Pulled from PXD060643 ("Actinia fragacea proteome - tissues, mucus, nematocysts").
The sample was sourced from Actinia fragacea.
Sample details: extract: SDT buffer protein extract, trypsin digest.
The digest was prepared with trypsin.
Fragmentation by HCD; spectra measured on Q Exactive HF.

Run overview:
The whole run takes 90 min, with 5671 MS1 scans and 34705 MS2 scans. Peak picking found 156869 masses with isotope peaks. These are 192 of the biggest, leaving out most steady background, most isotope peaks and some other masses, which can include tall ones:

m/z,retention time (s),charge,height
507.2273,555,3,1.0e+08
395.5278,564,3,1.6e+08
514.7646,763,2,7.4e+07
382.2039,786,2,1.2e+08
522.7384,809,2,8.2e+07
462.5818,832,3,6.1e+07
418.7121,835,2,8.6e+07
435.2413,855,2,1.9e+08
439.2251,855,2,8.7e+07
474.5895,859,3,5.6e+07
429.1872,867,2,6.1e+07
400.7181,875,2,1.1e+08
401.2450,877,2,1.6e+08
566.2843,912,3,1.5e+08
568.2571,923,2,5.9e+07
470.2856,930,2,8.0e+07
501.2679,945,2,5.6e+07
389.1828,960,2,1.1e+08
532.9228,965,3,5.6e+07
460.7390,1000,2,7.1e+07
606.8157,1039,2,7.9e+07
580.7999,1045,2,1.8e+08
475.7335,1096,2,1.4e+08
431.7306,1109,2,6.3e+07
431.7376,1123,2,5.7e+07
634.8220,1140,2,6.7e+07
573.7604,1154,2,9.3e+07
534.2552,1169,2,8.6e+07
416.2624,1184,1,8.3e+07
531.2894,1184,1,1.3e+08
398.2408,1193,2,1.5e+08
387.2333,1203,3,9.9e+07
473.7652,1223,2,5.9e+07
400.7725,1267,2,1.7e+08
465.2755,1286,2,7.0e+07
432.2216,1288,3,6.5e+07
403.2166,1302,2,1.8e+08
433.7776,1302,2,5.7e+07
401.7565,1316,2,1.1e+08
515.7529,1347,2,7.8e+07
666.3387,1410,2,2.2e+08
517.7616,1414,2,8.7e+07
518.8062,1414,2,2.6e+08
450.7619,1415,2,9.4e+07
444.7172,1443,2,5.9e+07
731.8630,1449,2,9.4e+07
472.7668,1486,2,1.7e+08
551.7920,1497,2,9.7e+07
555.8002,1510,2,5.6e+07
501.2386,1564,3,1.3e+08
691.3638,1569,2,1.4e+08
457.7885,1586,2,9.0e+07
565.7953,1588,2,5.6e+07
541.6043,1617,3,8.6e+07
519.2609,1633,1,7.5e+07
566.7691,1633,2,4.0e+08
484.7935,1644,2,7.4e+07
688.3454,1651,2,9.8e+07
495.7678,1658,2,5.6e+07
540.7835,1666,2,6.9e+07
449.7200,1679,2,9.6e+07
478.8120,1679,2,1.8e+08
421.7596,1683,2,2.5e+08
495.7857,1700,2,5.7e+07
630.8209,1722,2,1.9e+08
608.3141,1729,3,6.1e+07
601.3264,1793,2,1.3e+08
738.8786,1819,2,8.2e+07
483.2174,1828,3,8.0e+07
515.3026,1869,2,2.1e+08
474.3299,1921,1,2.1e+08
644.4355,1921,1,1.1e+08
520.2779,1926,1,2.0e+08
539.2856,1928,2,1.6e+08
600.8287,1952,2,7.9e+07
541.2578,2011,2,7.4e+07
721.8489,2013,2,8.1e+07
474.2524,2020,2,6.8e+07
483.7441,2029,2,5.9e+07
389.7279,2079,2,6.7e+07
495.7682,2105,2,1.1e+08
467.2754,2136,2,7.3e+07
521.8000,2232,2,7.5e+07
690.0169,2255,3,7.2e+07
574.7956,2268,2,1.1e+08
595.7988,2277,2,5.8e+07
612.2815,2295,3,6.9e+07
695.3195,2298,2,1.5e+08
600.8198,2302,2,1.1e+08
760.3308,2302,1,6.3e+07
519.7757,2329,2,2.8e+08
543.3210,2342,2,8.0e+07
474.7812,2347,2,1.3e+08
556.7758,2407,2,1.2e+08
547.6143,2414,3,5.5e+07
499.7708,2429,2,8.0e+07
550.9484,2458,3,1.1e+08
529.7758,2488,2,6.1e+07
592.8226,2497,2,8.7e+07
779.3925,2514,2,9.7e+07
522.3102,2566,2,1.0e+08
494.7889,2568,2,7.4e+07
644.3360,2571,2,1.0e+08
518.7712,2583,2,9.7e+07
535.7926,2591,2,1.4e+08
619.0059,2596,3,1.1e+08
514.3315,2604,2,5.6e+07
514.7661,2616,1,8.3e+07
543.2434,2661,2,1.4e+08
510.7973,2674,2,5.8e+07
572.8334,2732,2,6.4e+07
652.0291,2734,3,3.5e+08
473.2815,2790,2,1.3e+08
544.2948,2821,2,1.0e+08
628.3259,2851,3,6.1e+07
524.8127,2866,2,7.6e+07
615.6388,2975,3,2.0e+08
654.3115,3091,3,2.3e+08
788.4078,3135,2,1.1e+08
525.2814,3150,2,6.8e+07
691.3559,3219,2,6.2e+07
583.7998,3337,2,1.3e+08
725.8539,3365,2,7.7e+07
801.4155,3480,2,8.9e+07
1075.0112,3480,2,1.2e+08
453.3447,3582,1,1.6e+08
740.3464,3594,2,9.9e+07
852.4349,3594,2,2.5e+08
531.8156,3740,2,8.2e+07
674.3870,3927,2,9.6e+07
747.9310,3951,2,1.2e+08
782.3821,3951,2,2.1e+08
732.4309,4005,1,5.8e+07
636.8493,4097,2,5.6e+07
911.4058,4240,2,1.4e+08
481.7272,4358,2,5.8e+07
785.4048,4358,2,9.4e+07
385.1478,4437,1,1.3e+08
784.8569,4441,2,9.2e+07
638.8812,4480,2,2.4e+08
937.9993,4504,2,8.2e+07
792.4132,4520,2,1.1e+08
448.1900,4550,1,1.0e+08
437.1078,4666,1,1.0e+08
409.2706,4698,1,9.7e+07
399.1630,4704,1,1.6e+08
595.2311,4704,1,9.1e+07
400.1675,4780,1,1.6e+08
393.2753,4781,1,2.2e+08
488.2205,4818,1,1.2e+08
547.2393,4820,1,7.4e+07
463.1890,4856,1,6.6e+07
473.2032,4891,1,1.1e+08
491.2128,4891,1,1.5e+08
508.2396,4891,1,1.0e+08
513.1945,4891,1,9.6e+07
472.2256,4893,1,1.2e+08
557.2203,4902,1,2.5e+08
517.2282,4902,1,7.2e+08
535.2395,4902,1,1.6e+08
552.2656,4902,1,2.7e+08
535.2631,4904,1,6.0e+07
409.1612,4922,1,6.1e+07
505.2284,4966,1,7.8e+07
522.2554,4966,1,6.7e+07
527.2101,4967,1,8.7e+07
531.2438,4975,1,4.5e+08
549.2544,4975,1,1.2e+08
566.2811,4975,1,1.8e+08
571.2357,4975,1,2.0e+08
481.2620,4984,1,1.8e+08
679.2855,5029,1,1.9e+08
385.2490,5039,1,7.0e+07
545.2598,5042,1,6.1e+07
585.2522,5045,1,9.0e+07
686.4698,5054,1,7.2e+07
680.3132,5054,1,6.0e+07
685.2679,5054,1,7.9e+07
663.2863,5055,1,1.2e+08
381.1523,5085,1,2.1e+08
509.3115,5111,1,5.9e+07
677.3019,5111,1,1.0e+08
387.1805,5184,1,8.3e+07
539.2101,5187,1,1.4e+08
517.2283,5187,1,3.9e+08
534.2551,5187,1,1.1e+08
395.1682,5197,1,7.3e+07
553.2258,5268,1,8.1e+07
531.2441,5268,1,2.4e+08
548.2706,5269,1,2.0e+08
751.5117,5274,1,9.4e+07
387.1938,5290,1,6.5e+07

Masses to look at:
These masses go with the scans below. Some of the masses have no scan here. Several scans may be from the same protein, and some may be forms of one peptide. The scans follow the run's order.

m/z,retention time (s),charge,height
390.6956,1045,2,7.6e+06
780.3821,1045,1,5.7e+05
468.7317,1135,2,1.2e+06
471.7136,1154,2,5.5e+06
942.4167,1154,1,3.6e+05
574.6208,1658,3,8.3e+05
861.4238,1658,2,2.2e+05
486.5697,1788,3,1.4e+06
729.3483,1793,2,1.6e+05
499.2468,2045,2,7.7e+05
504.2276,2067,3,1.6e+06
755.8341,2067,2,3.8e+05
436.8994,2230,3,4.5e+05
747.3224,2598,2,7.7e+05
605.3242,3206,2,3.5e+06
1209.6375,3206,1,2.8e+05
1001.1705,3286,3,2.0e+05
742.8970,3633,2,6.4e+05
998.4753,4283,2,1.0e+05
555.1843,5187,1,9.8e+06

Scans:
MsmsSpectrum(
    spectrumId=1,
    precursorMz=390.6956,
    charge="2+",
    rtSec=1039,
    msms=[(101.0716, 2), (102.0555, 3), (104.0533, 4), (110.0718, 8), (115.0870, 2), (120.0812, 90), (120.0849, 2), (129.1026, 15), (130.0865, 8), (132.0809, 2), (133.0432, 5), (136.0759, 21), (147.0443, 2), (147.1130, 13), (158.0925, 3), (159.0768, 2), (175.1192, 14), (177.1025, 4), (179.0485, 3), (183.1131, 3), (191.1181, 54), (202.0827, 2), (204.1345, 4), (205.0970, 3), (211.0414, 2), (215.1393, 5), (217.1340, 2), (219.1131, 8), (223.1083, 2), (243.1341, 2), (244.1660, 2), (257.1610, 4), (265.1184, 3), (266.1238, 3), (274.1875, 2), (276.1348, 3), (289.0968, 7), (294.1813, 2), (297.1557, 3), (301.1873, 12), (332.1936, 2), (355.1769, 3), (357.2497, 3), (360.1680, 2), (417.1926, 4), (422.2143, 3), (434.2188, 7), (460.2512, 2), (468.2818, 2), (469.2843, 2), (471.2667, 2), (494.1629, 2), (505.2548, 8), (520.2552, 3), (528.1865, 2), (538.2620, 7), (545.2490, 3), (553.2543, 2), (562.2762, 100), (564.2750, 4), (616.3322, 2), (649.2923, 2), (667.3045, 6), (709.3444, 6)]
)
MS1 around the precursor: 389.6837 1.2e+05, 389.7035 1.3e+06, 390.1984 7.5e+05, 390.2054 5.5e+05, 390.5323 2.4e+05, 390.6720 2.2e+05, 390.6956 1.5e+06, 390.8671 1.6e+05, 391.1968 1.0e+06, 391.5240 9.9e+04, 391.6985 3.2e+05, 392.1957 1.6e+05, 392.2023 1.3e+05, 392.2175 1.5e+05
Proposed peptides:
#1 AFGAC(cam)VR, probability 0.99
Source protein: Serine/arginine repetitive matrix protein 1-like isoform X1 (LOC116296923, A0A6P8I8B3, Actinia tenebrosa)
Fragment ions: 562.2762 y5, 120.0812 imm. F, 191.1181 a2, 175.1192 y1, 505.2548 y4, 219.1131 b2, 289.0968 internal GAC(cam), 434.2188 y3, 709.3444 y6, 133.0432 imm. C(cam), 177.1025 internal FG-CO, 257.1610 y2-NH3, 417.1926 y3-NH3, 276.1348 b3, 545.2490 y5-NH3, 205.0970 internal FG, 158.0925 y1-NH3, 355.1769 y6^2, 274.1875 y2

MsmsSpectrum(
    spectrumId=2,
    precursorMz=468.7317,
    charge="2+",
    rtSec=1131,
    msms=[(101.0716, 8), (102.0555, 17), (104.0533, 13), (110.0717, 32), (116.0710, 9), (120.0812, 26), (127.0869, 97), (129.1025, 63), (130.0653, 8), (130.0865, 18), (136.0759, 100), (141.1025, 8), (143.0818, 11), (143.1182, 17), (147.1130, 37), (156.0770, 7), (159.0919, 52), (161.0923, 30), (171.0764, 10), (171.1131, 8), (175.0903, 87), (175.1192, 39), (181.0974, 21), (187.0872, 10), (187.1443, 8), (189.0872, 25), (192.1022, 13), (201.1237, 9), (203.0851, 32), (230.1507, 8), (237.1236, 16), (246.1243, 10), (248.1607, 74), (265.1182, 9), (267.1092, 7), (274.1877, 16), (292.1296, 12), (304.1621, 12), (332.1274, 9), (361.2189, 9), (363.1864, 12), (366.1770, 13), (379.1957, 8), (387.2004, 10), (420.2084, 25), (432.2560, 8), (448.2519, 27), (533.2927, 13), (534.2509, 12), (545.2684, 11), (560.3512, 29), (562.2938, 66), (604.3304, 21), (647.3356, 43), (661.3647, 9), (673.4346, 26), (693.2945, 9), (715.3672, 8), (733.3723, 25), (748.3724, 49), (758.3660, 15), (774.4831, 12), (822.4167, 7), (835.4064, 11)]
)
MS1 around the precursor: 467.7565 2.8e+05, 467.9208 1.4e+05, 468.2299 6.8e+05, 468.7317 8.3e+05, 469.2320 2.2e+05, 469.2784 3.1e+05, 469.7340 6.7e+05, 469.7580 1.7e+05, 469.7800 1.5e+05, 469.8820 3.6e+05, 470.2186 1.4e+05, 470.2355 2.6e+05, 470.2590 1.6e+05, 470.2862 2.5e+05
Proposed peptides:
#1 TSWNSVSR, probability 0.99
Source protein: Collagen triple helix repeat-containing protein 1-like isoform X1 (LOC116299075, A0A6P8I4T5, Actinia tenebrosa)
Fragment ions: 562.2938 y5, 159.0919 imm. W, 748.3724 y6, 175.1192 y1, 161.0923 a2, 448.2519 y4, 189.0872 b2, 366.1770 y6-NH3^2, 545.2684 y5-NH3, 835.4064 y7, 171.0764 b2-H2O, 361.2189 y3

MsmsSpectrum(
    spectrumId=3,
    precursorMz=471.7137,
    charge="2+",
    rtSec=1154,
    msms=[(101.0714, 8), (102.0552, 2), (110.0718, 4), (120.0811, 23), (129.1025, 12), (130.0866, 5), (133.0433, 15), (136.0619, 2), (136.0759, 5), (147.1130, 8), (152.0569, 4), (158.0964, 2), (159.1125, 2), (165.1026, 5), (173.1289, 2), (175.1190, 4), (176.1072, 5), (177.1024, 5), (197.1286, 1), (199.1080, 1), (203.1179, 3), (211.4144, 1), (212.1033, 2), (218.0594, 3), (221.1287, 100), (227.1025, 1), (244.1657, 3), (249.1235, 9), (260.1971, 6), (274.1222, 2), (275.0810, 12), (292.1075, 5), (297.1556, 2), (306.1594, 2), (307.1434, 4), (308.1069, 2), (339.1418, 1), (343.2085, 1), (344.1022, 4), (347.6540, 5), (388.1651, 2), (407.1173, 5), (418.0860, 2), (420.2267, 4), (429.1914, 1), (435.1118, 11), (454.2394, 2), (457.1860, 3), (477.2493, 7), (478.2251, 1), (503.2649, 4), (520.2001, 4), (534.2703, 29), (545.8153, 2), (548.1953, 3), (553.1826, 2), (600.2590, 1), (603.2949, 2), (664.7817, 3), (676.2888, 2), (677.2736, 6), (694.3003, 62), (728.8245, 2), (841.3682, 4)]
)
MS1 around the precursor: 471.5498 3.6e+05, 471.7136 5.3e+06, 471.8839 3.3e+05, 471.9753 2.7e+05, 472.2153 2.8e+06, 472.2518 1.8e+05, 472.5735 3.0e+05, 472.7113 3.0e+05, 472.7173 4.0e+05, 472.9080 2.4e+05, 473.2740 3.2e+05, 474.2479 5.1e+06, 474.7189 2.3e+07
Proposed peptides:
#1 TFC(cam)GGC(cam)LK, probability 0.99
Source protein: Serine/arginine repetitive matrix protein 1-like isoform X1 (LOC116296923, A0A6P8I8B3, Actinia tenebrosa)
Fragment ions: 221.1287 a2, 694.3003 y6, 534.2703 y5, 120.0811 imm. F, 133.0433 imm. C(cam), 129.1025 y1-H2O, 275.0810 internal C(cam)GG, 435.1118 internal C(cam)GGC(cam), 249.1235 b2, 147.1130 y1, 477.2493 y4, 260.1971 y2, 677.2736 y6-NH3, 347.6540 y6^2, 130.0866 y1-NH3, 420.2267 y3, 841.3682 y7, 218.0594 internal C(cam)G, 388.1651 internal GGC(cam)L, 308.1069 internal FC(cam), 274.1222 internal C(cam)L, 339.1418 y6-NH3^2

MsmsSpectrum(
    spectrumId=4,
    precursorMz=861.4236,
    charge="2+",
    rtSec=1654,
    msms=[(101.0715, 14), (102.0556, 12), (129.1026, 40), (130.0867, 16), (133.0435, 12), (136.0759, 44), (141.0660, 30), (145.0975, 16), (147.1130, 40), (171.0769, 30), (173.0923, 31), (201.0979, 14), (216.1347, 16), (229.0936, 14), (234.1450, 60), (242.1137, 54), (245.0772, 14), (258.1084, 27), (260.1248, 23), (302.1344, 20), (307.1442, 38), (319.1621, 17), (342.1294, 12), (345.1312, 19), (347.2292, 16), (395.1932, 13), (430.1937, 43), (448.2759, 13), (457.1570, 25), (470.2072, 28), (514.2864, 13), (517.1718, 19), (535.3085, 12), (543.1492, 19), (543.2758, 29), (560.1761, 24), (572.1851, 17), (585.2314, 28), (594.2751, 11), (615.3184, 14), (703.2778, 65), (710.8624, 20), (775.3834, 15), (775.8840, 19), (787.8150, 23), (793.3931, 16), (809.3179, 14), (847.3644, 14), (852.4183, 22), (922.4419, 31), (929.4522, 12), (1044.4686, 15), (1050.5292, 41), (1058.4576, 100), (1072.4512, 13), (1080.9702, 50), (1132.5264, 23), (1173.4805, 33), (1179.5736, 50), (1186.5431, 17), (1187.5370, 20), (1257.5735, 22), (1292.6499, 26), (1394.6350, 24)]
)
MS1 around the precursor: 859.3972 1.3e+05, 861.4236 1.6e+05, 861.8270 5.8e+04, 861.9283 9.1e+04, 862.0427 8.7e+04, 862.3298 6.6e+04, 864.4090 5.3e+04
Proposed peptides: unassigned

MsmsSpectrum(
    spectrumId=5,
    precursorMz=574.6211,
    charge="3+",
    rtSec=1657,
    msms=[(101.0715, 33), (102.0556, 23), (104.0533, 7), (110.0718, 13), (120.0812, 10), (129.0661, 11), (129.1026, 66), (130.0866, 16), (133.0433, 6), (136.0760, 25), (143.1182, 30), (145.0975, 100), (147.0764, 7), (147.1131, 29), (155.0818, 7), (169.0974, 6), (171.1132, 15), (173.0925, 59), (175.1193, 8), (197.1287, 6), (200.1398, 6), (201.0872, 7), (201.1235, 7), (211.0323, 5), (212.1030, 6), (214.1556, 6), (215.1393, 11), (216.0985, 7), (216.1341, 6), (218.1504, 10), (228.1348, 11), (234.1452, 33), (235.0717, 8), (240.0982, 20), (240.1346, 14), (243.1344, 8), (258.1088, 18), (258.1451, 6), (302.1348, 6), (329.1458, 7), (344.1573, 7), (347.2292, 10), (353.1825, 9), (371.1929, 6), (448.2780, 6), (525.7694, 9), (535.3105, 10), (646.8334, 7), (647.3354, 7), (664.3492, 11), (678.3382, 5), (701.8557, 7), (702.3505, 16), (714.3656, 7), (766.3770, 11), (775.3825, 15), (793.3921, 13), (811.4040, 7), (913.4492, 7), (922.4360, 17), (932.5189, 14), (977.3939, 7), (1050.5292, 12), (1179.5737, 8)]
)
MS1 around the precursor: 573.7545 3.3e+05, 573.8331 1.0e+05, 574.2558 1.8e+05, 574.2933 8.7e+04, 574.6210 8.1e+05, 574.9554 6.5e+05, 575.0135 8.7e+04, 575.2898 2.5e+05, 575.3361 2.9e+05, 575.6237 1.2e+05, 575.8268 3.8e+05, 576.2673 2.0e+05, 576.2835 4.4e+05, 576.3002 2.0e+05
Proposed peptides:
#1 TAEQVE(me)KEEESTLSK, probability 0.70
Source protein: Hypoxia up-regulated protein 1 (LOC116287920, A0A6P8H4W9, Actinia tenebrosa), if the peptide is right
Fragment ions: 145.0975 a2, 129.1026 y1-H2O, 173.0925 b2, 234.1452 y2, 101.0715 imm. Q, 147.1131 y1, 102.0556 imm. E, 240.0982 internal EQ-H2O, 258.1088 internal EQ, 922.4360 y8, 130.0866 y1-NH3, 702.3505 y12-NH3^2, 775.3825 y13^2, 240.1346 internal KE-H2O, 793.3921 y7, 1050.5292 y9, 228.1348 internal QV, 766.3770 y13-H2O^2, 215.1393 internal TL, 664.3492 y6, 535.3105 y5, 347.2292 y3, 525.7694 y9^2, 353.1825 internal QVE(me)-H2O, 243.1344 internal VE(me), 701.8557 y12-H2O^2, 329.1458 internal AEQ, 647.3354 y11^2 iso1, 646.8334 y11^2, 201.1235 internal LS, 155.0818 b2-H2O, 201.0872 internal AE, 448.2780 y4, 258.1451 internal KE, 197.1287 internal TL-H2O, 200.1398 internal QV-CO, 216.1341 y2-H2O, 302.1348 b3, 371.1929 internal QVE(me)

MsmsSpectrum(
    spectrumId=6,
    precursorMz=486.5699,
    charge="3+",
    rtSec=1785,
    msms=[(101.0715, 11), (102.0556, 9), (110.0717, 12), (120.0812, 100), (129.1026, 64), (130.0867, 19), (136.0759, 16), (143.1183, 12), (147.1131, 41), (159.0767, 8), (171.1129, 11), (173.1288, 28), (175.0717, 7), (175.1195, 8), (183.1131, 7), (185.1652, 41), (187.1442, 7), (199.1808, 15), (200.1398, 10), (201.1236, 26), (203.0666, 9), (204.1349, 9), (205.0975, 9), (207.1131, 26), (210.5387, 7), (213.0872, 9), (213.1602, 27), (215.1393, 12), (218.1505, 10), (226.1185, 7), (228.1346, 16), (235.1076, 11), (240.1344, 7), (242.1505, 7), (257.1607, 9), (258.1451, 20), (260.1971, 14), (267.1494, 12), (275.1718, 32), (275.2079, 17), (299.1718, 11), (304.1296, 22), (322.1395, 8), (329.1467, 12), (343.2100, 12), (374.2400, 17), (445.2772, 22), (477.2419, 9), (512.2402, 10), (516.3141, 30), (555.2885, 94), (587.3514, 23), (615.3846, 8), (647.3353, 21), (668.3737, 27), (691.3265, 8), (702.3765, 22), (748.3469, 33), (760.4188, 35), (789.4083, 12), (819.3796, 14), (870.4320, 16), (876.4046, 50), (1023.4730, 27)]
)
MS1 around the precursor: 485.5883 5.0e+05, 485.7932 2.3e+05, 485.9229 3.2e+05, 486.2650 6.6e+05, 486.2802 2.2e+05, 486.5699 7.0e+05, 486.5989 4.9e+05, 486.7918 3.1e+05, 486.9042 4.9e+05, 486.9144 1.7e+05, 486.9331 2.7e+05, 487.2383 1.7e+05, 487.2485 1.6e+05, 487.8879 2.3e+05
Proposed peptides:
#1 ISSFFGAGGDEDKK, probability 0.99
Source protein: Hypoxia up-regulated protein 1 (LOC116287920, A0A6P8H4W9, Actinia tenebrosa)
Fragment ions: 120.0812 imm. F, 129.1026 y1-H2O, 876.4046 y9, 147.1131 y1, 748.3469 y7, 173.1288 a2, 1023.4730 y10, 201.1236 b2, 304.1296 internal SSF-H2O, 130.0867 y1-NH3, 275.2079 y2, 819.3796 y8, 512.2402 y10^2, 102.0556 imm. E, 322.1395 internal SSF, 691.3265 y6, 183.1131 b2-H2O

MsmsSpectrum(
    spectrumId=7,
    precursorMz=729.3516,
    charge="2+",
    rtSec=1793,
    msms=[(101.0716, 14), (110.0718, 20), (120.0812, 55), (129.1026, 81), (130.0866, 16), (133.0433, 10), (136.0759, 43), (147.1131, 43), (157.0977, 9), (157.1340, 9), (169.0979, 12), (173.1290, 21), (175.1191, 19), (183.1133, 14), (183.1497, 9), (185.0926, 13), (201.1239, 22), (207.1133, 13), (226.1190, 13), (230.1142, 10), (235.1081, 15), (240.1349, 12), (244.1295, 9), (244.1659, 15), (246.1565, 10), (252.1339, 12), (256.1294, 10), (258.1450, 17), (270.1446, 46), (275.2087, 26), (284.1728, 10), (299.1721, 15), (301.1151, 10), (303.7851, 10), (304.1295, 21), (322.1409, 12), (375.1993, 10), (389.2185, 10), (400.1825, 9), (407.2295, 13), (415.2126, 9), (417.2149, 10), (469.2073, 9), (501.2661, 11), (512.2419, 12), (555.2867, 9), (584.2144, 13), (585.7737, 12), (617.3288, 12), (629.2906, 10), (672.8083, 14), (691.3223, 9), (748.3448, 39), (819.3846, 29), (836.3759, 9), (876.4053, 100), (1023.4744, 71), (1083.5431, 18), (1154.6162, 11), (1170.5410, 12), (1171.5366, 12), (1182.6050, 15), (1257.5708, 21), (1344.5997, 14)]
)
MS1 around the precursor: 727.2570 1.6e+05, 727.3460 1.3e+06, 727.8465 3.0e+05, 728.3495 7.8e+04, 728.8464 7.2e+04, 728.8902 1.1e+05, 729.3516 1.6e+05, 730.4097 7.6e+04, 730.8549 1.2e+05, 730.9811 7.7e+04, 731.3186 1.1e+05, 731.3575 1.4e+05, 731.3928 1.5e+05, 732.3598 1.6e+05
Same neutral mass as scan 6, in a different charge state and at about the same time. Shared peaks include scan 6's y1, y2, y6, y7, y8, y9, y10 and y10^2.
Proposed peptides:
#1 ISSFFGAGGDEDKK, probability 0.99
Source protein: Hypoxia up-regulated protein 1 (LOC116287920, A0A6P8H4W9, Actinia tenebrosa)
Fragment ions: 876.4053 y9, 129.1026 y1-H2O, 1023.4744 y10, 120.0812 imm. F, 270.1446 b3-H2O, 147.1131 y1, 748.3448 y7, 819.3846 y8, 275.2087 y2, 201.1239 b2, 1257.5708 y12, 173.1290 a2, 304.1295 internal SSF-H2O, 130.0866 y1-NH3, 235.1081 internal SF, 1344.5997 y13, 672.8083 y13^2, 183.1133 b2-H2O, 207.1133 internal SF-CO, 1171.5366 y11 iso1, 512.2419 y10^2, 1170.5410 y11, 585.7737 y11^2, 322.1409 internal SSF, 501.2661 y4-H2O, 629.2906 y12^2, 417.2149 b4-H2O, 301.1151 internal AGGD, 244.1295 internal DK, 469.2073 internal SSFF, 691.3223 y6

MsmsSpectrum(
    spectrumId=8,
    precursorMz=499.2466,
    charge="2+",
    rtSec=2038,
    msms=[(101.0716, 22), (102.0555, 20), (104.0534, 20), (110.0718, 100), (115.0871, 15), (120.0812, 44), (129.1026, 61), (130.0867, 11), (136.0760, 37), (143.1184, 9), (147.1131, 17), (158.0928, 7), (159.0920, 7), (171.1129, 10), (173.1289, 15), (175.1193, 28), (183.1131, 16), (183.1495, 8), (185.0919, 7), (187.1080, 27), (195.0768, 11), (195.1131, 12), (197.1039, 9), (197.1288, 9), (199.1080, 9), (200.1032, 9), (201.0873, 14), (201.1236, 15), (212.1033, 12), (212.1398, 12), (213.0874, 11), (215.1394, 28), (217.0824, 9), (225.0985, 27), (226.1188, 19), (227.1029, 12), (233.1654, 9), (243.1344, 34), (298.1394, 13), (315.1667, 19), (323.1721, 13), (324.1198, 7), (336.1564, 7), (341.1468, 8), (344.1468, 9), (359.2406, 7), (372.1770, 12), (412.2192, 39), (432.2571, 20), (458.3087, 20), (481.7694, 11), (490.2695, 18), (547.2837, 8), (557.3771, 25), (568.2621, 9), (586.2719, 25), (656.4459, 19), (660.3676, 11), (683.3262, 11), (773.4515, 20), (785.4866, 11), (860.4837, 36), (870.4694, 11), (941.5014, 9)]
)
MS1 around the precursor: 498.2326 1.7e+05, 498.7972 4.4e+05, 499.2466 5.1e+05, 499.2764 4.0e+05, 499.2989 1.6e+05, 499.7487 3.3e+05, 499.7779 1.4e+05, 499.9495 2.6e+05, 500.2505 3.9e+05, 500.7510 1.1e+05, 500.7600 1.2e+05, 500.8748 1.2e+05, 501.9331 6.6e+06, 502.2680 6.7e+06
Proposed peptides:
#1 IEEVDPPQA, probability 0.98
Source protein: Collagen triple helix repeat-containing protein 1-like isoform X1 (LOC116299075, A0A6P8I4T5, Actinia tenebrosa)
Fragment ions: 412.2192 y4, 243.1344 b2, 215.1394 a2, 586.2719 b5, 101.0716 imm. Q, 102.0555 imm. E, 315.1667 y3, 201.0873 y2-NH3, 298.1394 y3-NH3, 372.1770 b3, 683.3262 b6, 200.1032 y2-H2O, 568.2621 b5-H2O

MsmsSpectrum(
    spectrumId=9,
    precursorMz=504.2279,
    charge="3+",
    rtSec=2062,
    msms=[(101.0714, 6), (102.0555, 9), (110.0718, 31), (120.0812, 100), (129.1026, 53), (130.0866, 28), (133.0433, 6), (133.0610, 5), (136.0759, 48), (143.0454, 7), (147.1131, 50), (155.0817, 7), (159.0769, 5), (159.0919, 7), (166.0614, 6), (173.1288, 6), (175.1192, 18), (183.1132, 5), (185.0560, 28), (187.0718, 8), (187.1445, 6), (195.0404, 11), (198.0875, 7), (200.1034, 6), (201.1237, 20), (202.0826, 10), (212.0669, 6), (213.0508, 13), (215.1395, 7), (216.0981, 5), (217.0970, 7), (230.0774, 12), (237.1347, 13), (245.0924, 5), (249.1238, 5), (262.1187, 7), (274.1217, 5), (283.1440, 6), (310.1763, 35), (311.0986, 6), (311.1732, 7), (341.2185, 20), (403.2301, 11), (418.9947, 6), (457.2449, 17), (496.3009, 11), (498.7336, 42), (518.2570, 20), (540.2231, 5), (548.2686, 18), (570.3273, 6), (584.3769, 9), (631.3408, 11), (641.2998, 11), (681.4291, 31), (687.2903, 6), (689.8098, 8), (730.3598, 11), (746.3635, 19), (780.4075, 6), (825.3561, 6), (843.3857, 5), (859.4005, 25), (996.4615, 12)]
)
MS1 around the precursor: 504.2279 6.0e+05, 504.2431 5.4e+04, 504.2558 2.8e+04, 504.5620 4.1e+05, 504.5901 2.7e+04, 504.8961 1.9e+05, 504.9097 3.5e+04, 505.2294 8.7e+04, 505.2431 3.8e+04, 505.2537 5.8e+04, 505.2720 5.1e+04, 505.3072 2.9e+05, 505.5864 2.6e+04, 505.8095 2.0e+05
Proposed peptides:
#1 DNGEVHEC(cam)LFYK, probability 0.99
Source protein: Collagen triple helix repeat-containing protein 1-like isoform X1 (LOC116299075, A0A6P8I4T5, Actinia tenebrosa)
Fragment ions: 120.0812 imm. F, 129.1026 y1-H2O, 147.1131 y1, 136.0759 imm. Y, 498.7336 y7^2, 310.1763 y2, 110.0718 imm. H, 130.0866 y1-NH3, 859.4005 y6, 548.2686 y8^2, 457.2449 y3, 237.1347 internal VH, 213.0508 b2-NH3, 996.4615 y7, 230.0774 b2, 641.2998 y10^2, 730.3598 y5, 202.0826 a2, 102.0555 imm. E, 187.0718 internal GE, 689.8098 y11-NH3^2, 212.0669 b2-H2O, 570.3273 y4, 133.0433 imm. C(cam), 540.2231 internal HEC(cam)L, 274.1217 internal C(cam)L, 159.0769 internal GE-CO

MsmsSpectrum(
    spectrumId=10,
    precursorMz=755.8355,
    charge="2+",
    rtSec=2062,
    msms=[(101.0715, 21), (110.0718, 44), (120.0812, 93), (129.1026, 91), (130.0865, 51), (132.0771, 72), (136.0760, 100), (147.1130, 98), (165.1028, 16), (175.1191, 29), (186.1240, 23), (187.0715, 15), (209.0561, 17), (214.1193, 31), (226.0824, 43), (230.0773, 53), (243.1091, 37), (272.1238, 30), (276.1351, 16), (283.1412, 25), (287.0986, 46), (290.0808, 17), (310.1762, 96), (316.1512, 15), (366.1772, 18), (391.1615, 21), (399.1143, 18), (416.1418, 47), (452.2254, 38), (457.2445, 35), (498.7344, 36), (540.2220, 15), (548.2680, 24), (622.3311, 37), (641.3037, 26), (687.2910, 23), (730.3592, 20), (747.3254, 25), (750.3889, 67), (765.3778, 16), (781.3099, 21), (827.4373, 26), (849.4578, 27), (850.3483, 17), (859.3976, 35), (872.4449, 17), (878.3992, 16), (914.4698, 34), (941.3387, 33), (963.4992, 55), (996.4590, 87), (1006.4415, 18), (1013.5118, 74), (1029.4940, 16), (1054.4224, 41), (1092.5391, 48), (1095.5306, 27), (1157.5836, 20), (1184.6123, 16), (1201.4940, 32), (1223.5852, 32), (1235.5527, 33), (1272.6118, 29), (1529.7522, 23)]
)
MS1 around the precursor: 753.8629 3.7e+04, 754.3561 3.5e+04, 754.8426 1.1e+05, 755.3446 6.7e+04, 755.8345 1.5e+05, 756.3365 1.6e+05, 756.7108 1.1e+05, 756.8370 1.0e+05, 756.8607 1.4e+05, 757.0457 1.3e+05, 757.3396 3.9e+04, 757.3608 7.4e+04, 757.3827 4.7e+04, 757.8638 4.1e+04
The same neutral mass as scan 9, in a different charge state and at about the same time. Recurring here: that scan's y2, y3, y5, y6, y7, y7^2, y8^2 and y10^2.
Proposed peptides:
#1 DNGEVHEC(cam)LFYK, probability 0.99
Source protein: Collagen triple helix repeat-containing protein 1-like isoform X1 (LOC116299075, A0A6P8I4T5, Actinia tenebrosa)
Fragment ions: 136.0760 imm. Y, 147.1130 y1, 310.1762 y2, 120.0812 imm. F, 129.1026 y1-H2O, 996.4590 y7, 230.0773 b2, 130.0865 y1-NH3, 416.1418 b4, 287.0986 b3, 110.0718 imm. H, 1054.4224 b9, 498.7344 y7^2, 859.3976 y6, 457.2445 y3, 941.3387 b8, 1201.4940 b10, 1095.5306 y8, 641.3037 y10^2, 747.3254 p-NH3^2, 548.2680 y8^2, 781.3099 b7, 391.1615 b7^2, 730.3592 y5, 366.1772 internal EVH, 399.1143 b4-NH3, 290.0808 internal EC(cam), 540.2220 internal HEC(cam)L, 187.0715 internal GE
Another precursor seems to contribute: NQPGQTISAVDKDSPAEQGGLR, charge 3, m/z 756.71; its peaks: 175.1191 y1, 243.1091 b2, 827.4373 y8, 914.4698 y9, 1029.4940 y10, 1157.5836 y11, 1272.6118 y12, 1529.7522 y15

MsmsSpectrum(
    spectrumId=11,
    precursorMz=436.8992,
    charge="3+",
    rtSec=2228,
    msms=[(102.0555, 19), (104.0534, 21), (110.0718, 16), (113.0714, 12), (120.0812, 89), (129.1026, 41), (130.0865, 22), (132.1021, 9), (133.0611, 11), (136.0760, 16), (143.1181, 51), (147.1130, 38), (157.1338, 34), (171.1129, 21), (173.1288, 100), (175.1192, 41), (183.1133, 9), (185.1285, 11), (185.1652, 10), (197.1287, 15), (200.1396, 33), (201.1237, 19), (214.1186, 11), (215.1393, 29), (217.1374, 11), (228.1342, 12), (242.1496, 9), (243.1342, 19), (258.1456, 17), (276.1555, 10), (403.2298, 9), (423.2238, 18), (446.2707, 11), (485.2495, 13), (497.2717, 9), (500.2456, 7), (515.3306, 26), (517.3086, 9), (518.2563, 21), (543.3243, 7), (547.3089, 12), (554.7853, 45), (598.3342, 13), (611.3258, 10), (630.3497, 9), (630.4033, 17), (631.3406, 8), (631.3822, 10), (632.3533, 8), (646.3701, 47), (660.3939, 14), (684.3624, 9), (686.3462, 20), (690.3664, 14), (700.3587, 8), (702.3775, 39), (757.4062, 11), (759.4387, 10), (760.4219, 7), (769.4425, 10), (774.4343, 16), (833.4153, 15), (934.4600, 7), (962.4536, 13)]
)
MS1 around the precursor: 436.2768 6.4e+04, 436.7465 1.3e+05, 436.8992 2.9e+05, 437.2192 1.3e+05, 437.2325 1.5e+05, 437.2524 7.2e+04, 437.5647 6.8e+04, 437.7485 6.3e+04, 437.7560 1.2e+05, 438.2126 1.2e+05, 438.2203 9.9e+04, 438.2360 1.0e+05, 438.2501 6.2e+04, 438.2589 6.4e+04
Proposed peptides:
#1 SLDRVESVFEK, probability 0.99
Source protein: Hypoxia up-regulated protein 1 (LOC116287920, A0A6P8H4W9, Actinia tenebrosa)
Fragment ions: 173.1288 a2, 120.0812 imm. F, 554.7853 y9^2, 129.1026 y1-H2O, 147.1130 y1, 130.0865 y1-NH3, 102.0555 imm. E, 201.1237 b2, 423.2238 y3, 258.1456 y2-H2O, 611.3258 y10^2, 276.1555 y2, 497.2717 y8^2, 183.1133 b2-H2O, 700.3587 b6, 500.2456 internal DRVE

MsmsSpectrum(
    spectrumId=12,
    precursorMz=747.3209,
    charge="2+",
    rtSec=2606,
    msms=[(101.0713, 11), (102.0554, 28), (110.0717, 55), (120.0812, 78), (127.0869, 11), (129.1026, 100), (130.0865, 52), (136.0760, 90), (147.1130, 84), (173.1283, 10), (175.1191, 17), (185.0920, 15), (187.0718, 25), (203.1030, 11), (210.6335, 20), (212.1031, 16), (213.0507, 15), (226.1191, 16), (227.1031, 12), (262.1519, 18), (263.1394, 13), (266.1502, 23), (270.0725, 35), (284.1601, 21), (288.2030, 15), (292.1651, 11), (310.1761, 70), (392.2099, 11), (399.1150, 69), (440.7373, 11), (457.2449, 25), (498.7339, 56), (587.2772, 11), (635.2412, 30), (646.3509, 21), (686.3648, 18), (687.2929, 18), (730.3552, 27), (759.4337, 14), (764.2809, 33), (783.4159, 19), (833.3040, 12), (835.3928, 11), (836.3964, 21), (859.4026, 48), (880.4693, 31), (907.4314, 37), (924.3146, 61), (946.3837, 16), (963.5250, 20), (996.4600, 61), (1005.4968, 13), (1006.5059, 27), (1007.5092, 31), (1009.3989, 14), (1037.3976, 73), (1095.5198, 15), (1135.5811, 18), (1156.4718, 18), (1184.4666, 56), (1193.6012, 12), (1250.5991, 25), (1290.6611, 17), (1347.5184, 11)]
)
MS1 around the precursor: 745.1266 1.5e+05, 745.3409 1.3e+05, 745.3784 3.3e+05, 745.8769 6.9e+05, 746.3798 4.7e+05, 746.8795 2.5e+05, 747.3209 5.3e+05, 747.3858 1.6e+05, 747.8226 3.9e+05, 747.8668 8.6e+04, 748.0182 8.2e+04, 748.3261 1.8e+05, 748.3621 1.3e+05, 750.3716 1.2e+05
Compared with scan 10, the neutral mass is about 17.03 Da lighter. Recurring here: that scan's y1, y2, y3, y5, y6, y7, y7^2 and y8. Shifted by that mass: scan 10's b2 to 213.0507, b3 to 270.0725, b4 to 399.1150, b7 to 764.2809, b8 to 924.3146.
Proposed peptides:
#1 DN(-nh3)GEVHEC(cam)LFYK, probability 0.75
Source protein: Collagen triple helix repeat-containing protein 1-like isoform X1 (LOC116299075, A0A6P8I4T5, Actinia tenebrosa), if the peptide is right
Fragment ions: 129.1026 y1-H2O, 136.0760 imm. Y, 147.1130 y1, 120.0812 imm. F, 1037.3976 b9, 310.1761 y2, 399.1150 b4, 996.4600 y7, 924.3146 b8, 498.7339 y7^2, 1184.4666 b10, 110.0717 imm. H, 130.0865 y1-NH3, 859.4026 y6, 270.0725 b3, 764.2809 b7, 635.2412 b6, 102.0554 imm. E, 730.3552 y5, 187.0718 internal GE, 457.2449 y3, 1156.4718 a10, 1095.5198 y8, 213.0507 b2, 1009.3989 a9, 292.1651 y2-H2O, 1347.5184 b11

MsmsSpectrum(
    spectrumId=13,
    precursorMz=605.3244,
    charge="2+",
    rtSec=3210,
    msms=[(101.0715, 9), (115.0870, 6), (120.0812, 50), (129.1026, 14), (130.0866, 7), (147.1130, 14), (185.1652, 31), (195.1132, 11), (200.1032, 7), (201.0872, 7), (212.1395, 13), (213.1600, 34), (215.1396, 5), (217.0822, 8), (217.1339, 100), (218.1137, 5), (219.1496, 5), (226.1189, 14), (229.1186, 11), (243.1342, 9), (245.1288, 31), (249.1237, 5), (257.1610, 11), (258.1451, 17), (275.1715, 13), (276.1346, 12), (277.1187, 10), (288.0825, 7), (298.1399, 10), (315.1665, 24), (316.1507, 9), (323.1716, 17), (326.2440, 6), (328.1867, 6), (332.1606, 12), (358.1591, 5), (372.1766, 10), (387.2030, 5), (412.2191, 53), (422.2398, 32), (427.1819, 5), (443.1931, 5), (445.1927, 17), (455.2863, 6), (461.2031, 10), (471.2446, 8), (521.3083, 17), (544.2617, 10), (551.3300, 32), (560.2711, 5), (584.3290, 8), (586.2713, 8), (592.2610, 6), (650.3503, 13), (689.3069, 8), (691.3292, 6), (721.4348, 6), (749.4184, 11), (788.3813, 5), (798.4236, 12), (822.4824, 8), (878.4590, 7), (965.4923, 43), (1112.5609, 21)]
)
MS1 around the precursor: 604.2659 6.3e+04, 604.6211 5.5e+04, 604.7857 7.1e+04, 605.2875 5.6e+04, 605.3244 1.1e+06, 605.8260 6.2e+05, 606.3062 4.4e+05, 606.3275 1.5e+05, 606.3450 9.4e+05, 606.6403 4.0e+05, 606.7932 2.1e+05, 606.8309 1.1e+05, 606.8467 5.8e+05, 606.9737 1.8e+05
Relative to scan 8, the neutral mass is about 212.16 Da heavier. Shared peaks include scan 8's y3 and y4. Moved by the same mass: scan 8's b2 to 455.2863 (b4 here), b3 to 584.3290 (b5 here), b5 to 798.4236 (b7 here).
Proposed peptides:
#1 IVIEEVDPPQA, probability 0.99
Source protein: Collagen triple helix repeat-containing protein 1-like isoform X1 (LOC116299075, A0A6P8I4T5, Actinia tenebrosa)
Fragment ions: 412.2191 y4, 213.1600 b2, 185.1652 a2, 315.1665 y3, 323.1716 internal PPQ, 798.4236 b7, 298.1399 y3-NH3, 372.1766 internal IEE, 101.0715 imm. Q, 471.2446 internal VIEE, 584.3290 b5, 201.0872 y2-NH3, 200.1032 y2-H2O, 455.2863 b4, 326.2440 b3, 358.1591 internal EEV, 218.1137 y2

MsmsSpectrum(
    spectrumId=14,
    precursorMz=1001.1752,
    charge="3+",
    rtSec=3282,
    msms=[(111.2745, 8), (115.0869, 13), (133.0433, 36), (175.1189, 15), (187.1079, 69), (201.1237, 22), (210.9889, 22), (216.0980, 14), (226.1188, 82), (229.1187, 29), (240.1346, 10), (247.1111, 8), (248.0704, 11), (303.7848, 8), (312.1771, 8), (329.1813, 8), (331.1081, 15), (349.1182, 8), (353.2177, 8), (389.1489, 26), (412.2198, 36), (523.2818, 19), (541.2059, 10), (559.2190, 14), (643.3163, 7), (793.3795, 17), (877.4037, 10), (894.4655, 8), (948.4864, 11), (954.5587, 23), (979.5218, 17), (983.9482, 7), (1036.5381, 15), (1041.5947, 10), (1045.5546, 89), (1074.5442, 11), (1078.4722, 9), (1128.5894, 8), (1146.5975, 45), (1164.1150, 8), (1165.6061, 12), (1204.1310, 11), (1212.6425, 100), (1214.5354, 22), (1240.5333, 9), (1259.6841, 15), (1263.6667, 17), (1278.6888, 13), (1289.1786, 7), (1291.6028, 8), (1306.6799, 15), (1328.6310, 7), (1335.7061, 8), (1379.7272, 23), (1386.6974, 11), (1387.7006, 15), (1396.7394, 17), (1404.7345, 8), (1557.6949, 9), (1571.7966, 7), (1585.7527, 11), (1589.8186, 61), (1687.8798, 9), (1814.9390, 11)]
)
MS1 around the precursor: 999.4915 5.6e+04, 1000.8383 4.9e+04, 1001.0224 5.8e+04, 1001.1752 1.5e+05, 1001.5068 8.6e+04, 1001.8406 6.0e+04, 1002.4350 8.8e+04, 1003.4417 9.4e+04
Proposed peptides:
#1 VEC(cam)STPAPIDAVVYQHLTPAGPSANIHR with an M+1 precursor, probability 0.90
Source protein: Collagen triple helix repeat-containing protein 1-like isoform X1 (LOC116299075, A0A6P8I4T5, Actinia tenebrosa)
Fragment ions: 1212.6425 y23^2, 226.1188 internal PAG, 133.0433 imm. C(cam), 229.1187 b2, 389.1489 b3, 201.1237 a2, 1306.6799 y25^2, 331.1081 internal C(cam)ST-H2O, 175.1189 y1, 559.2190 b5-H2O, 1386.6974 y26^2, 1204.1310 y23-NH3^2, 1128.5894 y21^2, 1164.1150 y22^2, 349.1182 internal C(cam)ST, 312.1771 y2

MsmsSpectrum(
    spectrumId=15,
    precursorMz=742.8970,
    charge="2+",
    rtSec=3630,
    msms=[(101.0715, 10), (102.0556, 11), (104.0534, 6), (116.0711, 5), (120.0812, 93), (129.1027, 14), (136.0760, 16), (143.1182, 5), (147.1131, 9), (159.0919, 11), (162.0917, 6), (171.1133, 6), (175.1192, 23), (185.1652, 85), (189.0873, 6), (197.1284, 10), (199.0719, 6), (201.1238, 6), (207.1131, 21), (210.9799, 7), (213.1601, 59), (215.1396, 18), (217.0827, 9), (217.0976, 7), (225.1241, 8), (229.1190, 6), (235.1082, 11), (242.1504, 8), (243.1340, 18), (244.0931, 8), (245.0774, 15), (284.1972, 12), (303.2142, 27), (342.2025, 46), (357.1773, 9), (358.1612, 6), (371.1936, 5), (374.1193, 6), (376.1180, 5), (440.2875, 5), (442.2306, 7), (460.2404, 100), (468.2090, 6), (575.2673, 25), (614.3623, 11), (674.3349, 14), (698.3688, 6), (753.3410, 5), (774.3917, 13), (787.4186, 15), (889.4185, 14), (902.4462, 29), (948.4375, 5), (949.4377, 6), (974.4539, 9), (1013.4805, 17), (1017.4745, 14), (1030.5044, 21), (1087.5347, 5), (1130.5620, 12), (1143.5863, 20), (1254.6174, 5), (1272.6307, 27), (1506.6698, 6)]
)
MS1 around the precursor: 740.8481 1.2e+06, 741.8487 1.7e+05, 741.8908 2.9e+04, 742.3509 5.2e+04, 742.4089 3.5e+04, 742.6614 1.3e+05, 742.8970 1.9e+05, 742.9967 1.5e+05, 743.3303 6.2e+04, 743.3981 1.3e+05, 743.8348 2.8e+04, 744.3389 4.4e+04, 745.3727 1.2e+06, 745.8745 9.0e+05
Proposed peptides:
#1 VIEIQDLVDPSEK, probability 0.99
Source protein: Hypoxia up-regulated protein 1 (LOC116287920, A0A6P8H4W9, Actinia tenebrosa)
Fragment ions: 460.2404 y4, 185.1652 a2, 213.1601 b2, 342.2025 b3, 902.4462 y8, 1272.6307 y11, 575.2673 y5, 1030.5044 y9, 1143.5863 y10, 243.1340 internal IE, 215.1396 internal IE-CO, 1013.4805 y9-NH3, 787.4186 y7, 674.3349 y6, 129.1027 y1-H2O, 102.0556 imm. E, 101.0715 imm. Q, 217.0827 internal SE, 357.1773 internal IQD, 147.1131 y1, 244.0931 internal QD, 225.1241 internal IE-H2O, 242.1504 internal IQ, 442.2306 y4-H2O, 199.0719 internal SE-H2O, 189.0873 internal SE-CO, 229.1190 internal DL, 201.1238 internal DL-CO, 698.3688 b6, 371.1936 internal EIQ, 1254.6174 y11-H2O

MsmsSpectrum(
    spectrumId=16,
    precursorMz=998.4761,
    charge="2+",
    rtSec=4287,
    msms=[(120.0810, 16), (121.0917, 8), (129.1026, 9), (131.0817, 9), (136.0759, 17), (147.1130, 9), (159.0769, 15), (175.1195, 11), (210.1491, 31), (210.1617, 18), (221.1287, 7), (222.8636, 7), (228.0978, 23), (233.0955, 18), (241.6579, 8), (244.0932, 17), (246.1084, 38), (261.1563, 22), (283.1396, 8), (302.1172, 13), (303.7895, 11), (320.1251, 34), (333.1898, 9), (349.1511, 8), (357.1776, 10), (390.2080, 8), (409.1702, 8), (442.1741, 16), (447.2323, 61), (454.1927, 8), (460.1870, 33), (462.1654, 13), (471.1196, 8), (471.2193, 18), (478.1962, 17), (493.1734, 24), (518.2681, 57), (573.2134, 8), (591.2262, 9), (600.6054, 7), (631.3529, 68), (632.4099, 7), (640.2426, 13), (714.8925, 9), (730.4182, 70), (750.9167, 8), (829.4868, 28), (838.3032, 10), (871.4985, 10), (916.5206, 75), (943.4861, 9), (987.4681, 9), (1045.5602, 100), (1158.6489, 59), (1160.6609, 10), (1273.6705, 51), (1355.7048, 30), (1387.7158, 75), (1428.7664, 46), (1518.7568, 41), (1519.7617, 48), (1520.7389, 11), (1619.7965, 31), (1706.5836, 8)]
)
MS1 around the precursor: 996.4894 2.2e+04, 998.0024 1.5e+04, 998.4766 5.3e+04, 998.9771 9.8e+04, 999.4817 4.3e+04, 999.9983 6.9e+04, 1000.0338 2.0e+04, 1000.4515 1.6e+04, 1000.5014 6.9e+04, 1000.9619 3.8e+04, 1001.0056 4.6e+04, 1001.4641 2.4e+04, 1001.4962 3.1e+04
Proposed peptides:
#1 SASMTMNDIESVVLAGGGTR, probability 0.99
Source protein: Hypoxia up-regulated protein 1 (LOC116287920, A0A6P8H4W9, Actinia tenebrosa)
Fragment ions: 1045.5602 y11, 916.5206 y10, 1387.7158 y14, 730.4182 y8, 631.3529 y7, 447.2323 y5, 1158.6489 y12, 518.2681 y6, 1273.6705 y13, 1519.7617 y15 iso1, 1518.7568 y15, 246.1084 b3, 320.1251 internal SMT, 460.1870 b5-H2O, 1619.7965 y16, 829.4868 y9, 228.0978 b3-H2O, 233.0955 internal MT, 478.1962 b5, 159.0769 b2, 462.1654 internal TMND, 302.1172 internal SMT-H2O, 175.1195 y1, 838.3032 b8, 333.1898 y3, 591.2262 b6-H2O, 131.0817 a2, 390.2080 y4

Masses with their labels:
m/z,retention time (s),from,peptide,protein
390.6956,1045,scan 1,AFGAC(cam)VR,Serine/arginine repetitive matrix protein 1-like isoform X1 (A0A6P8I8B3)
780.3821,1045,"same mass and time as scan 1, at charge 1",AFGAC(cam)VR,Serine/arginine repetitive matrix protein 1-like isoform X1 (A0A6P8I8B3)
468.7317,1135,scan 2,TSWNSVSR,Collagen triple helix repeat-containing protein 1-like isoform X1 (A0A6P8I4T5)
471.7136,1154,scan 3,TFC(cam)GGC(cam)LK,Serine/arginine repetitive matrix protein 1-like isoform X1 (A0A6P8I8B3)
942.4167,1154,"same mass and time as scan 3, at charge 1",TFC(cam)GGC(cam)LK,Serine/arginine repetitive matrix protein 1-like isoform X1 (A0A6P8I8B3)
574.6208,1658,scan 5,TAEQVE(me)KEEESTLSK (uncertain),"Hypoxia up-regulated protein 1 (A0A6P8H4W9), if the peptide is right"
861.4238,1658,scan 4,unlabelled,-
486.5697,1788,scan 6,ISSFFGAGGDEDKK,Hypoxia up-regulated protein 1 (A0A6P8H4W9)
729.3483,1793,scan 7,ISSFFGAGGDEDKK,Hypoxia up-regulated protein 1 (A0A6P8H4W9)
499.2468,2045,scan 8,IEEVDPPQA,Collagen triple helix repeat-containing protein 1-like isoform X1 (A0A6P8I4T5)
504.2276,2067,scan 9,DNGEVHEC(cam)LFYK,Collagen triple helix repeat-containing protein 1-like isoform X1 (A0A6P8I4T5)
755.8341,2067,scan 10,DNGEVHEC(cam)LFYK,Collagen triple helix repeat-containing protein 1-like isoform X1 (A0A6P8I4T5)
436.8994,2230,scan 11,SLDRVESVFEK,Hypoxia up-regulated protein 1 (A0A6P8H4W9)
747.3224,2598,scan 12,DN(-nh3)GEVHEC(cam)LFYK (uncertain),"Collagen triple helix repeat-containing protein 1-like isoform X1 (A0A6P8I4T5), if the peptide is right"
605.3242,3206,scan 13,IVIEEVDPPQA,Collagen triple helix repeat-containing protein 1-like isoform X1 (A0A6P8I4T5)
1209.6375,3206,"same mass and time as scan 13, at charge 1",IVIEEVDPPQA,Collagen triple helix repeat-containing protein 1-like isoform X1 (A0A6P8I4T5)
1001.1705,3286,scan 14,VEC(cam)STPAPIDAVVYQHLTPAGPSANIHR with an M+1 precursor,Collagen triple helix repeat-containing protein 1-like isoform X1 (A0A6P8I4T5)
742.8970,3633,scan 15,VIEIQDLVDPSEK,Hypoxia up-regulated protein 1 (A0A6P8H4W9)
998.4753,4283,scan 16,SASMTMNDIESVVLAGGGTR,Hypoxia up-regulated protein 1 (A0A6P8H4W9)
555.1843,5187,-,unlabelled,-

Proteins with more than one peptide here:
- Scans 1 and 3: 2 peptides of Serine/arginine repetitive matrix protein 1-like isoform X1 (LOC116296923, A0A6P8I8B3, Actinia tenebrosa). These scans cover residues 123-137 of its 319 residues.
- Scans 2, 8, 9, 10, 13 and 14: 5 peptides of Collagen triple helix repeat-containing protein 1-like isoform X1 (LOC116299075, A0A6P8I4T5, Actinia tenebrosa). These scans cover residues 59-70, 104-131 and 166-184 of its 184 residues. Scan 12 may belong here too.
- Scans 6, 7, 11, 15 and 16: 4 peptides of Hypoxia up-regulated protein 1 (LOC116287920, A0A6P8H4W9, Actinia tenebrosa). These scans cover residues 169-188, 353-363, 383-396 and 512-524 of its 850 residues. Scan 5 may belong here too.